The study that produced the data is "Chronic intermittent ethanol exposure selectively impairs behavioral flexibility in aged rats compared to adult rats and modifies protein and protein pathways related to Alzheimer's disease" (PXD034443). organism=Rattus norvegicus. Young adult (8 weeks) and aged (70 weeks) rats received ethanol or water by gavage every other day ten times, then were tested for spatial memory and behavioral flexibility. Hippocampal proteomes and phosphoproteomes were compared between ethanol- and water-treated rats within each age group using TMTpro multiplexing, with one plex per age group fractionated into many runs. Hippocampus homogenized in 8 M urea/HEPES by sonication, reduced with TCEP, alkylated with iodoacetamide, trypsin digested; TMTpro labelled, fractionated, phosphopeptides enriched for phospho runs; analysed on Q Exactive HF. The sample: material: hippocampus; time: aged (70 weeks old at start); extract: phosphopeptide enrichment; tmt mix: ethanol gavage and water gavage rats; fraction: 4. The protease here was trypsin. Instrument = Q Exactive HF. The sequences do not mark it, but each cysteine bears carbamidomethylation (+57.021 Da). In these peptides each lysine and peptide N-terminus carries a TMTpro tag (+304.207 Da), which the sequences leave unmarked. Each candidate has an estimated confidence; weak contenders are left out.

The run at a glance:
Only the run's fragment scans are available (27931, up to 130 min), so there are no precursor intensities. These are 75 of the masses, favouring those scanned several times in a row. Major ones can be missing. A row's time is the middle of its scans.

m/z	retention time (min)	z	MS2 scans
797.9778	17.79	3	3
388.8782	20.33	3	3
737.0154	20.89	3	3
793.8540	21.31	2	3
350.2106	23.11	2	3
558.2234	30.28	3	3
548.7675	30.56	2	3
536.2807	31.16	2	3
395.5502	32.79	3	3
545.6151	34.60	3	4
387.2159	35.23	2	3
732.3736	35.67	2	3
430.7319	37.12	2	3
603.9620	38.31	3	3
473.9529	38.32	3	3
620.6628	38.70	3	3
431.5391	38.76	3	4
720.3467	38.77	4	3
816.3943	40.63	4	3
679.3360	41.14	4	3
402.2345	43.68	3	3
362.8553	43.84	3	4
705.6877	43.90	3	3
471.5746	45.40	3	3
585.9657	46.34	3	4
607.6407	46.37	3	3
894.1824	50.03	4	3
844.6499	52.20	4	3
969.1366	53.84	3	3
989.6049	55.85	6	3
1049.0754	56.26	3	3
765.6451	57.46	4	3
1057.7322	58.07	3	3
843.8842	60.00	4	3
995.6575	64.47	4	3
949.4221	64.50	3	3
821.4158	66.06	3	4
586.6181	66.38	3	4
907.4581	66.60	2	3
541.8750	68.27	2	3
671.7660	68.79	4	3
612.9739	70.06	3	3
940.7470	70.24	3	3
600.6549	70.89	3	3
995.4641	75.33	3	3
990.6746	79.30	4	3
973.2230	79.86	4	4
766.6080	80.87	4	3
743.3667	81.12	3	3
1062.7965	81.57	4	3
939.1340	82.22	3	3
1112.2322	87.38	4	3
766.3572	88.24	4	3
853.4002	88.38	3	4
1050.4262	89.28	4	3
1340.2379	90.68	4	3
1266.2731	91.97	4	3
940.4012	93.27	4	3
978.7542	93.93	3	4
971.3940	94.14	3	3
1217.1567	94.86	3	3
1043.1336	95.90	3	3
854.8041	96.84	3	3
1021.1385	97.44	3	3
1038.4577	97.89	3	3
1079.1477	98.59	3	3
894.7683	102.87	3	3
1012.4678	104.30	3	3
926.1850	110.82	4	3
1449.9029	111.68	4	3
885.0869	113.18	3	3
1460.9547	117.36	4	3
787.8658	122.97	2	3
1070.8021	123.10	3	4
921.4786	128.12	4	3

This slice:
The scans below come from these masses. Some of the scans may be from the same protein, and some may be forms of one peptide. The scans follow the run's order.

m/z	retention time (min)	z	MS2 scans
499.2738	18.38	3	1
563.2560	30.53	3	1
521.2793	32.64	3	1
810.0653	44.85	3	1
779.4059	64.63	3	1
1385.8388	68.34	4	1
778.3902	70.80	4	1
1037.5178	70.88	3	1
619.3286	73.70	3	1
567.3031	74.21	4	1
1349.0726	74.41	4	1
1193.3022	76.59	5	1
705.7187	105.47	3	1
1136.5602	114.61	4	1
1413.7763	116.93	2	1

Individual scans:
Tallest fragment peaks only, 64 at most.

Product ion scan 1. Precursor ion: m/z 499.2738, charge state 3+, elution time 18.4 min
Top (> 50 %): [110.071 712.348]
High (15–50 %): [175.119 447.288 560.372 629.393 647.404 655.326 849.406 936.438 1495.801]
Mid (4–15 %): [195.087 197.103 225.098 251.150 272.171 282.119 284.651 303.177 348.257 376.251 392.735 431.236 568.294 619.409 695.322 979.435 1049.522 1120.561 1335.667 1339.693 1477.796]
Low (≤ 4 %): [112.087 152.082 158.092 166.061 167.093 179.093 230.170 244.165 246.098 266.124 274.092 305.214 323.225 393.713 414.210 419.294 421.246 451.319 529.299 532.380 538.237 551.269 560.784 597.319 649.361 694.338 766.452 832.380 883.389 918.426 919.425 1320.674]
Top candidate: AALSHGSHQQR
Match probability: 99%
Protein: Neuronal pentraxin receptor (Nptxr, O35764)
Labelled peaks: y1 (175.119), y2 (303.177), y3 (431.236), y4 (568.294), y4++ (284.651), y5 (655.326), y6 (712.348), y7 (849.406), y8 (936.438), y9 (1049.522), y10 (1120.561), y10++ (560.784), b1 (376.251), b2 (447.288), b3 (560.372), b4 (647.404), b5++ (392.735), b6++ (421.246), b9++ (597.319), y1-NH3 (158.092), y3-NH3 (414.210), y4-NH3 (551.269), y6-H2O (694.338), y6-NH3 (695.322), y7-NH3 (832.380), y8-H2O (918.426), b4-H2O (629.393), b5-H2O (766.452), a1 (348.257), a2 (419.294), a3 (532.380), a4 (619.409), precursor (1495.801), internal-HG-CO (167.093), internal-HG (195.087), internal-SH-CO (197.103), internal-SH (225.098), internal-HQ (266.124), internal-SHG (282.119), H immonium (110.071), R-NH3 immonium (112.087), tag ion (305.214)

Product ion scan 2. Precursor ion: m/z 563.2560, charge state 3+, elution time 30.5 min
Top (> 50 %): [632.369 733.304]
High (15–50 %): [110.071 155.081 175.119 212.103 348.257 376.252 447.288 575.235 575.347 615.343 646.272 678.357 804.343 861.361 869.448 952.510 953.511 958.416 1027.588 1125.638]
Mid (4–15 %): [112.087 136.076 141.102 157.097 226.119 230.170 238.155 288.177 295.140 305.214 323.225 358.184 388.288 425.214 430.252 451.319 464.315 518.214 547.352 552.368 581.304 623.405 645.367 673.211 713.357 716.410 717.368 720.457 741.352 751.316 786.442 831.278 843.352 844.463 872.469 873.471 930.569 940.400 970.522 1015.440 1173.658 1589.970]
Top candidate: AAQGPGASAGCGGS(+79.97)R
Match probability: 99%
Protein: Transmembrane protein 151B (Tmem151b, D3ZQW5)
Labelled peaks: y1 (175.119), y6 (673.211), y8 (831.278), b1 (376.252), b2 (447.288), b3 (575.347), b4 (632.369), b6 (786.442), y4-H3PO4 (358.184), y5-H3PO4 (518.214), y6-H3PO4 (575.235), y7-H3PO4 (646.272), y8-H3PO4 (733.304), y9-H3PO4 (804.343), y10-H3PO4 (861.361), y11-H3PO4 (958.416), y12-H3PO4 (1015.440), b4-NH3 (615.343), a1 (348.257), a3 (547.352), internal-GP (155.081), internal-GPG (212.103), internal-PGA (226.119), R-NH3 immonium (112.087), tag ion (305.214)

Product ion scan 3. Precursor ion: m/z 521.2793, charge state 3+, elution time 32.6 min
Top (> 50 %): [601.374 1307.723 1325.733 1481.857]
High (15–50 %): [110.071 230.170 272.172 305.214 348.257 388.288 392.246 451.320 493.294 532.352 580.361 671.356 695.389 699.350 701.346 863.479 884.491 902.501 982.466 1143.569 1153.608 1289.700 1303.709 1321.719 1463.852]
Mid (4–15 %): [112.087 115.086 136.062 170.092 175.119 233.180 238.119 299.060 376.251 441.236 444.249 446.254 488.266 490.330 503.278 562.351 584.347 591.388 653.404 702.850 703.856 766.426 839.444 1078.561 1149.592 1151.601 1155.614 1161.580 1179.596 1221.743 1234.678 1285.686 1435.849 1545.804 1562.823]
Top candidate: ARS(+79.97)PADEK
Match probability: 99%
Protein: Serine/threonine-protein kinase PRP4 homolog (Prp4k, Q5RKH1)
Labelled peaks: y1 (451.320), y2 (580.361), y3 (695.389), y4 (766.426), y5 (863.479), b1 (376.251), b2 (532.352), b3 (699.350), b6 (982.466), y2-H2O (562.351), b3-H3PO4 (601.374), b6-H3PO4 (884.491), a1 (348.257), a3 (671.356), R-NH3 immonium (112.087), tag ion (305.214)

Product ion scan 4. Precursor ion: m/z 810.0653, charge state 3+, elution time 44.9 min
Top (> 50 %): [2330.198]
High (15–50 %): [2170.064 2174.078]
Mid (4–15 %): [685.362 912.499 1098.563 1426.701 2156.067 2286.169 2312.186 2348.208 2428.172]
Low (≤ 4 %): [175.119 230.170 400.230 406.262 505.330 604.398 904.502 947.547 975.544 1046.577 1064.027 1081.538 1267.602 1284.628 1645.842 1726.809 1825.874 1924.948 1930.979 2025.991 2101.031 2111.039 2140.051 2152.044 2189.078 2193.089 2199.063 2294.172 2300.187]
Top candidate: TVVS(+79.97)SGSAAGEGEARPSTPQR
Match probability: 40%
Other possibilities: TVVSS(+79.97)GSAAGEGEARPSTPQR, 30%; TVVSSGS(+79.97)AAGEGEARPSTPQR, 30%
Same sequence; the site is what is uncertain.
Protein: XK-related protein 4 (Xkr4, Q5GH59)
Labelled peaks, assuming the first: y1 (175.119), y3 (400.230), y6 (685.362), y8 (912.499), y10 (1098.563), y12 (1284.628), y14 (1426.701), b1 (406.262), b2 (505.330), b3 (604.398), y10-NH3 (1081.538), y12-NH3 (1267.602), y19-H3PO4 (1825.874), y20-H3PO4 (1924.948), b7-H3PO4 (904.502), b8-H3PO4 (975.544), b9-H3PO4 (1046.577), b15-H3PO4 (1645.842), b15-NH3 (1726.809), b18-H3PO4 (1930.979), precursor (2428.172)

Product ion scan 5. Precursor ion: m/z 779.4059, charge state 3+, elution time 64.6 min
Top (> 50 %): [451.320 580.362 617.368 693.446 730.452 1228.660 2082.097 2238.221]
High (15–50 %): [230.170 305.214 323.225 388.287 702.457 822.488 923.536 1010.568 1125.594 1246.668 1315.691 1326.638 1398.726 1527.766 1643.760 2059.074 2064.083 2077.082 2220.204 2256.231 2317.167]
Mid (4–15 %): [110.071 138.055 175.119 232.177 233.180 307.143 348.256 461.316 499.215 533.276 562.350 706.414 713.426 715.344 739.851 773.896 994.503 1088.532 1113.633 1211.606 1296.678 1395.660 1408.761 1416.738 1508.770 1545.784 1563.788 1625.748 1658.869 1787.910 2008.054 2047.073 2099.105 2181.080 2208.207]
Top candidate: RSS(+79.97)LPSAQDSTEIEK
Match probability: 70%
Other possibilities: RS(+79.97)SLPSAQDSTEIEK, 25%
Same sequence; the site is what is uncertain.
Protein: DENN domain containing 4C (Dennd4c, A0ABK0L1E9)
Labelled peaks, assuming the first: y1 (451.320), y2 (580.362), y3 (693.446), y4 (822.488), y5 (923.536), y6 (1010.568), y7 (1125.594), y11 (1508.770), b1 (461.316), b3 (715.344), b8 (1211.606), b9 (1326.638), b12 (1643.760), y2-H2O (562.350), b3-H3PO4 (617.368), b4-H3PO4 (730.452), b6-H2O (994.503), b7-H2O++ (533.276), b8-H3PO4 (1113.633), b9-H3PO4 (1228.660), b10-H3PO4 (1315.691), b10-H2O (1395.660), b11-H3PO4 (1416.738), b12-H3PO4 (1545.784), b12-H2O (1625.748), b13-H3PO4 (1658.869), b14-H3PO4 (1787.910), internal-PSAQD (499.215), tag ion (305.214)

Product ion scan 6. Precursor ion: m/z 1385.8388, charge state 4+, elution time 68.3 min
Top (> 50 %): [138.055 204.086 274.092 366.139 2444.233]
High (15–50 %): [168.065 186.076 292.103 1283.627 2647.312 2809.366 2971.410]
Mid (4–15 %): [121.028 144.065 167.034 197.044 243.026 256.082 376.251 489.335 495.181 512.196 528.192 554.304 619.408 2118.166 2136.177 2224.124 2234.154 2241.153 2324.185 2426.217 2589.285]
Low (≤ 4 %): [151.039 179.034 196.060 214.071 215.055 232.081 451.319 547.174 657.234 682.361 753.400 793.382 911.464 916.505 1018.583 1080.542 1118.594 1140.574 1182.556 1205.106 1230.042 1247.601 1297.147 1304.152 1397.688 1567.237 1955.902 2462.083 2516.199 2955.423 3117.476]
Top candidate: ALPGGTDN(+3298.15)ASAASAAGAPGPQR with an M+1 precursor
Match probability: 90%
Protein: Neuronal pentraxin receptor (Nptxr, O35764)
Labelled peaks: y5 (554.304), y7 (682.361), y8 (753.400), y10 (911.464), y13 (1140.574), b1 (376.251), b2 (489.335), b7 (916.505), ox HexNAc fragment (138.055), ox HexNAc fragment (144.065), ox HexNAc-2H2O (168.065), ox HexNAc-H2O (186.076), ox HexNAc (204.086), ox NeuAc-H2O (274.092), ox NeuAc (292.103), ox HexHexNAc (366.139), ox HexHexNAcFuc (512.196), ox Hex2HexNAc (528.192), ox HexHexNAcNeuAc (657.234), Y5++ (1567.237), Y0 (2241.153), Y1 (2444.233), Y2 (2647.312), Y3 (2809.366), Y4 (2971.410)

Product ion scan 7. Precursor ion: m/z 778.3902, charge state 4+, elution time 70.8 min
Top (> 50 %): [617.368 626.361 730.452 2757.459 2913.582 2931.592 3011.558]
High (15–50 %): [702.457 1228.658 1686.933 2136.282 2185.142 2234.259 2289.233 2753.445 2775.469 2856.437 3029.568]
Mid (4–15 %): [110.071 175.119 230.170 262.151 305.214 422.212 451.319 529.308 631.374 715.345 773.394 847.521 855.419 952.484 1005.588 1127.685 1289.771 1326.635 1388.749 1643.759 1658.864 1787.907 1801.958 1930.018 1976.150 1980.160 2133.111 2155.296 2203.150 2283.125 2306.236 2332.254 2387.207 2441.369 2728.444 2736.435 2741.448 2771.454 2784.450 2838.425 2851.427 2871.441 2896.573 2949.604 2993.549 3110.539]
Top candidate: RSS(+79.97)LPSAQDSTEIEKS(+79.97)PPAVSR
Match probability: 60%
Other possibilities: RS(+79.97)SLPSAQDSTEIEKS(+79.97)PPAVSR, 40%
Same sequence; the site is what is uncertain.
Protein: DENN domain containing 4C (Dennd4c, A0ABK0L1E9)
Labelled peaks, assuming the first: y1 (175.119), y2 (262.151), y5 (529.308), y6 (626.361), y18 (2283.125), b3 (715.345), b9 (1326.635), b12 (1643.759), b15+++ (773.394), y8-H3PO4 (1127.685), y13-H3PO4 (1686.933), y14-H3PO4 (1801.958), y15-H3PO4 (1930.018), y18-H3PO4 (2185.142), b3-H3PO4 (617.368), b4-H3PO4 (730.452), b9-H3PO4 (1228.658), b13-H3PO4 (1658.864), b14-H3PO4 (1787.907), b16-H3PO4 (2387.207), precursor (3110.539), tag ion (305.214)

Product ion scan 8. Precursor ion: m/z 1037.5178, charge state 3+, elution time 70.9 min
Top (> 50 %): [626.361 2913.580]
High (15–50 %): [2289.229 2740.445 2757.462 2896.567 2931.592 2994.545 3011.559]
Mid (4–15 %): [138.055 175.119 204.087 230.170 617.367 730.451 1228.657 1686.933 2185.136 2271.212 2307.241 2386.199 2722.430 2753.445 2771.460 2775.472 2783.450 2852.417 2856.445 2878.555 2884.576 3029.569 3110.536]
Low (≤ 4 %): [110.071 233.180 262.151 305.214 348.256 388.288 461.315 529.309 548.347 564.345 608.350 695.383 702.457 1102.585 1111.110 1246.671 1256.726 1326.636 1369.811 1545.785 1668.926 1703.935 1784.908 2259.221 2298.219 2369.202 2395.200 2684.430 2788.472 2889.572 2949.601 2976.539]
Top candidate: RSS(+79.97)LPSAQDSTEIEKS(+79.97)PPAVSR
Match probability: 95%
Protein: DENN domain containing 4C (Dennd4c, A0ABK0L1E9)
Labelled peaks: y1 (175.119), y2 (262.151), y5 (529.309), y6 (626.361), y13 (1784.908), b1 (461.315), b2 (548.347), b9 (1326.636), y6-H2O (608.350), y7-H3PO4 (695.383), y8-H3PO4++ (564.345), y9-H3PO4 (1256.726), y10-H3PO4 (1369.811), y13-H3PO4 (1686.933), y18-H3PO4 (2185.136), y19-H3PO4 (2298.219), b3-H3PO4 (617.367), b4-H3PO4 (730.451), b9-H3PO4 (1228.657), b12-H3PO4 (1545.785), precursor (3110.536), tag ion (305.214)

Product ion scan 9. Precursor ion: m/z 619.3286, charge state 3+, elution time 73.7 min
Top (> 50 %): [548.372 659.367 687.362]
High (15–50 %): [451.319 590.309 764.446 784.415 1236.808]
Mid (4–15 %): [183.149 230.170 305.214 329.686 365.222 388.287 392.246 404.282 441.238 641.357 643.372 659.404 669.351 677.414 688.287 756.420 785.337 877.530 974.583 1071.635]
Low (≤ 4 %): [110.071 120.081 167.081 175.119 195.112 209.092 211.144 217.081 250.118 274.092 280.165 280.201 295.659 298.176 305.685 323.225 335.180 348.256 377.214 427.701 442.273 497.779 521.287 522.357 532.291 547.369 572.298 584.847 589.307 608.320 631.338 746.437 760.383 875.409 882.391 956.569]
Top candidate: SES(+79.97)PPPLSEPK
Match probability: 99%
Protein: Brd3 protein (Brd3, A0A0G2K5C4)
Labelled peaks: y1 (451.319), y2 (548.372), y3 (677.414), y4 (764.446), y5 (877.530), y6 (974.583), y7 (1071.635), y8++ (584.847), b1 (392.246), b2 (521.287), b3 (688.287), b4 (785.337), b5 (882.391), y3-H2O (659.404), y4-H2O (746.437), y6-H2O (956.569), b3-H3PO4 (590.309), b4-H3PO4 (687.362), b5-H3PO4 (784.415), internal-PL-CO (183.149), internal-PP (195.112), internal-PL (211.144), internal-SE (217.081), internal-PLS-H2O (280.165), internal-PLS (298.176), tag ion (305.214)

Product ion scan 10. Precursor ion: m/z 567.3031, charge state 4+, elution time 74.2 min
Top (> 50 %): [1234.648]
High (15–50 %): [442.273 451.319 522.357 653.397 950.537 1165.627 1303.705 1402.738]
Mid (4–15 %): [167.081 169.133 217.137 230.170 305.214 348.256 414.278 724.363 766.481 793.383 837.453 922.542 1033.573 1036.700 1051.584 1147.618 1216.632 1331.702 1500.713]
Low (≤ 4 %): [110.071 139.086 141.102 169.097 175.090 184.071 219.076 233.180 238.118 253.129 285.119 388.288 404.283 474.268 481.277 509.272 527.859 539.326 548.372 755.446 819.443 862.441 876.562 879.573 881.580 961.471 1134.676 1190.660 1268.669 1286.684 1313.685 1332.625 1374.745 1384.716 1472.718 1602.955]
Top candidate: HPPGSGITNS(+79.97)PALMAK
Match probability: 98%
Protein: DENN domain containing 4C (Dennd4c, A0ABK0L1E9)
Labelled peaks: y1 (451.319), y2 (522.357), y3 (653.397), y4 (766.481), b1 (442.273), b2 (539.326), b6 (837.453), b7 (950.537), b8 (1051.584), b9 (1165.627), b10 (1332.625), b12 (1500.713), b6-H2O (819.443), b8-H2O (1033.573), b9-H2O (1147.618), b10-H3PO4 (1234.648), b11-H3PO4 (1331.702), b12-H3PO4 (1402.738), a1 (414.278), a7 (922.542), a12 (1472.718), internal-PA-CO (141.102), internal-PA (169.097), internal-PPGSGI (509.272), H immonium (110.071), tag ion (305.214)

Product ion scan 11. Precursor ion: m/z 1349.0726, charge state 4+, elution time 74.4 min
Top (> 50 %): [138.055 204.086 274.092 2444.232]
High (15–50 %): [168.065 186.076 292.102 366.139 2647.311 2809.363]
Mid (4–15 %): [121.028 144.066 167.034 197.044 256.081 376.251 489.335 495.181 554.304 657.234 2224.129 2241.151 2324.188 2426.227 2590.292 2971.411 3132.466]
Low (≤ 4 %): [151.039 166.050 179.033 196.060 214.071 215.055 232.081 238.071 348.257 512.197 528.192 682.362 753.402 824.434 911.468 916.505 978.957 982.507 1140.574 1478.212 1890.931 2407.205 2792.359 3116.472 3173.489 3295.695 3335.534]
Top candidate: ALPGGTDNASAASAAGAPGPQR plus an N-glycan near 3152 Da; its composition is open
Match probability: 90%
Protein: Neuronal pentraxin receptor (Nptxr, O35764)
Labelled peaks: y5 (554.304), y7 (682.362), y8 (753.402), y9 (824.434), y10 (911.468), y11 (982.507), y13 (1140.574), b1 (376.251), b2 (489.335), b7 (916.505), a1 (348.257), ox HexNAc fragment (138.055), ox HexNAc fragment (144.066), ox HexNAc-2H2O (168.065), ox HexNAc-H2O (186.076), ox HexNAc (204.086), ox NeuAc-H2O (274.092), ox NeuAc (292.102), ox HexHexNAc (366.139), ox Hex2HexNAc (528.192), ox HexHexNAcNeuAc (657.234), Y0 (2241.151), Y1 (2444.232), Y2 (2647.311), Y3 (2809.363), Y4 (2971.411)

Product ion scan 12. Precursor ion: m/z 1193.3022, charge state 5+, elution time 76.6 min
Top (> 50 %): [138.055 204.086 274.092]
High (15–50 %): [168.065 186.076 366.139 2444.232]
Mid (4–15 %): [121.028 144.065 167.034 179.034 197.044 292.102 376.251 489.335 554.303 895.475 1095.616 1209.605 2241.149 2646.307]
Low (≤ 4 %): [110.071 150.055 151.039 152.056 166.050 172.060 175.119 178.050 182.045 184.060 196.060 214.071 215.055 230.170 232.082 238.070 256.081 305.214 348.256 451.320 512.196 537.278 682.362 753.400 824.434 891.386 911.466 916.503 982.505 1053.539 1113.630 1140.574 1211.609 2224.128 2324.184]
Top candidate: ALPGGTDNASAASAAGAPGPQR carrying about 3721 Da of N-glycan of unsettled composition
Match probability: 90%
Protein: Neuronal pentraxin receptor (Nptxr, O35764)
Labelled peaks: y1 (175.119), y5 (554.303), y7 (682.362), y8 (753.400), y9 (824.434), y10 (911.466), y11 (982.505), y12 (1053.539), y13 (1140.574), y14 (1211.609), b1 (376.251), b2 (489.335), b7 (916.503), y5-NH3 (537.278), a1 (348.256), ox HexNAc fragment (138.055), ox HexNAc fragment (144.065), ox HexNAc-2H2O (168.065), ox HexNAc-H2O (186.076), ox HexNAc (204.086), ox NeuAc-H2O (274.092), ox NeuAc (292.102), ox HexHexNAc (366.139), ox HexHexNAcFuc (512.196), Y0 (2241.149), Y1 (2444.232), tag ion (305.214)

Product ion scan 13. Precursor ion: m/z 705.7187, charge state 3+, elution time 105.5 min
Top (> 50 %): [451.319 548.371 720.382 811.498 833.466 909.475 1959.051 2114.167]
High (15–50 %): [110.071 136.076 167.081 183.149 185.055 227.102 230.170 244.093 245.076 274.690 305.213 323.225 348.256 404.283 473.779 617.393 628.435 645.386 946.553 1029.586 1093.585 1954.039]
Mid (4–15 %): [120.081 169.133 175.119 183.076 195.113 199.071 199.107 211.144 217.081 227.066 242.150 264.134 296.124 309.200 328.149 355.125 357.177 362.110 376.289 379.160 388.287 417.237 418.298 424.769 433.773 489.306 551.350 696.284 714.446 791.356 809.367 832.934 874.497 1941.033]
Top candidate: VGSGDILM(+15.99)LPPS(+79.97)PK
Match probability: 99%
Protein: ARFGEF family member 3 (Arfgef3, A0A8I5ZMK5)
Labelled peaks: y1 (451.319), y2 (548.371), y2++ (274.690), y5 (909.475), b1 (404.283), b5 (720.382), b6 (833.466), b7 (946.553), b8 (1093.585), y3-H3PO4 (617.393), y3-H3PO4++ (309.200), y4-H3PO4 (714.446), y5-H3PO4 (811.498), b8-CH4SO (1029.586), a1 (376.289), internal-LP-CO (183.149), internal-PP (195.113), internal-LP (211.144), internal-PPS(+79.97) (362.110), tag ion (305.213)

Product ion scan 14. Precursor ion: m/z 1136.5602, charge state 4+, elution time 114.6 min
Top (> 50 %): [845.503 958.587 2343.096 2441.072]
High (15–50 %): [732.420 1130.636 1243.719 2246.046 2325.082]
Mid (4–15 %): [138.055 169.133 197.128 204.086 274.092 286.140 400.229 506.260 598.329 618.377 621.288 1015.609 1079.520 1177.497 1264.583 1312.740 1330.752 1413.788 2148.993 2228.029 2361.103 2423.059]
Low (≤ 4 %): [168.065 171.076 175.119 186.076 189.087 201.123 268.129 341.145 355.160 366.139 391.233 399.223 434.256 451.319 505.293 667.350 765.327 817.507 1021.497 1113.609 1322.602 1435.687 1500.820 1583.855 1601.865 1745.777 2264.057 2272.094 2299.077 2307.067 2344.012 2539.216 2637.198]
Top candidate: EALNIIGDISTSTVSTPVPPPVDDTWLQN(+0.98)TSSHS(+79.97)PTPQR
Match probability: 80%
Other possibilities: EALNIIGDISTSTVSTPVPPPVDDTWLQ(+0.98)NTSSHS(+79.97)PTPQR, 5%
Protein: Dynamin-2 (Dnm2, P39052)
Labelled peaks, assuming the first: y1 (175.119), y3 (400.229), y5 (598.329), y6 (765.327), y10 (1177.497), y20 (2344.012), y21 (2441.072), y23 (2637.198), b1 (434.256), b2 (505.293), b3 (618.377), b4 (732.420), b5 (845.503), b6 (958.587), b7 (1015.609), b8 (1130.636), b9 (1243.719), b10 (1330.752), y6-H3PO4 (667.350), y10-H3PO4 (1079.520), y12-H3PO4 (1322.602), y13-H3PO4 (1435.687), y19-H3PO4 (2148.993), y20-H3PO4 (2246.046), y21-H3PO4 (2343.096), y21-H2O (2423.059), y23-H3PO4 (2539.216), b8-NH3 (1113.609), b10-H2O (1312.740), b11-H2O (1413.788), b12-H2O (1500.820), b13-H2O (1601.865), a5 (817.507), precursor++ (2272.094), internal-PV-CO (169.133), internal-ST-H2O (171.076), internal-ST (189.087), internal-PV (197.128), internal-IS (201.123), internal-IGD (286.140), internal-PVPP (391.233), internal-IIGD (399.223), internal-PPPVD (506.260), internal-PPPVDD (621.288)

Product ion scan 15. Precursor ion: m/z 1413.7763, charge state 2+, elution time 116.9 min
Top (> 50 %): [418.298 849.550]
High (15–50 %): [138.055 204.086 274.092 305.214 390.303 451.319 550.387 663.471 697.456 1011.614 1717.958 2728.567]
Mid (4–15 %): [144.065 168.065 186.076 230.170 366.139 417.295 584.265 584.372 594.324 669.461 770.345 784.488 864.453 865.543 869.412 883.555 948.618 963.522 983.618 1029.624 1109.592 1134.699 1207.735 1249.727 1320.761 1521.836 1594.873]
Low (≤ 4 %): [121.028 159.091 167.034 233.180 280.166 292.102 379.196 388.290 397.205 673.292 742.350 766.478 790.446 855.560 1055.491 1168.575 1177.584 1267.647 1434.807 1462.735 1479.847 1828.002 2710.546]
Top candidate: LPS(+79.97)LSVQPVSNADWVWLVK
Match probability: 99%
Protein: ARFGEF family member 3 (Arfgef3, A0A8I5ZMK5)
Labelled peaks: y1 (451.319), y2 (550.387), y3 (663.471), y4 (849.550), y5 (948.618), y6 (1134.699), y7 (1249.727), y8 (1320.761), y9 (1434.807), y10 (1521.836), y12 (1717.958), b1 (418.298), b7 (1109.592), y13-H2O (1828.002), b3-H3PO4 (584.372), b4-H3PO4 (697.456), b5-H3PO4 (784.488), b5-H2O (864.453), b6-H3PO4 (883.555), b6-H2O (963.522), b7-H3PO4 (1011.614), b9-H3PO4 (1207.735), b12-H3PO4 (1479.847), b13-H3PO4 (1594.873), a1 (390.303), internal-PVSNAD (584.265), W immonium (159.091), tag ion (305.214)

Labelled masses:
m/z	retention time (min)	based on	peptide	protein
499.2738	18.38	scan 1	AALSHGSHQQR	Nptxr
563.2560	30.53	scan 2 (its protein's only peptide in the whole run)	AAQGPGASAGCGGS(+79.97)R	Tmem151b (rests on one peptide)
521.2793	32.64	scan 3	ARS(+79.97)PADEK	Prp4k
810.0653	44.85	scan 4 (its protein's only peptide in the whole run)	TVVS(+79.97)SGSAAGEGEARPSTPQR (site uncertain)	Xkr4 (rests on one peptide)
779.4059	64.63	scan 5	RSS(+79.97)LPSAQDSTEIEK (site uncertain)	Dennd4c
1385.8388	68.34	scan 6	ALPGGTDN(+3298.15)ASAASAAGAPGPQR with an M+1 precursor	Nptxr
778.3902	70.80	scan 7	RSS(+79.97)LPSAQDSTEIEKS(+79.97)PPAVSR (site uncertain)	Dennd4c
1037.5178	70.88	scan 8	RSS(+79.97)LPSAQDSTEIEKS(+79.97)PPAVSR	Dennd4c
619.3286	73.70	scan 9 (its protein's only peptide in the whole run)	SES(+79.97)PPPLSEPK	Brd3 (rests on one peptide)
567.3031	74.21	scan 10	HPPGSGITNS(+79.97)PALMAK	Dennd4c
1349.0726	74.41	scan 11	ALPGGTDNASAASAAGAPGPQR plus an N-glycan near 3152 Da; its composition is open	Nptxr
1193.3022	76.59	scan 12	ALPGGTDNASAASAAGAPGPQR plus an N-glycan near 3721 Da; its composition is open	Nptxr
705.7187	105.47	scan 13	VGSGDILM(+15.99)LPPS(+79.97)PK	Arfgef3
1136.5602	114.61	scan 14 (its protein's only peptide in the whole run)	EALNIIGDISTSTVSTPVPPPVDDTWLQN(+0.98)TSSHS(+79.97)PTPQR (uncertain)	Dnm2 (rests on one peptide)
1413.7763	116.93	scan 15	LPS(+79.97)LSVQPVSNADWVWLVK	Arfgef3

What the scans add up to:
- Scans 1, 6, 11 and 12: 2 peptides of Neuronal pentraxin receptor (Nptxr, O35764). These scans cover residues 35-56 and 248-258 of its 494 residues.
- Scans 5, 7, 8 and 10: 3 peptides of DENN domain containing 4C (Dennd4c, A0ABK0L1E9). These scans cover residues 732-747 and 1323-1344 of its 1951 residues.
- Scans 13 and 15: 2 peptides of ARFGEF family member 3 (Arfgef3, A0A8I5ZMK5). These scans cover residues 1880-1898 and 1974-1987 of its 2171 residues.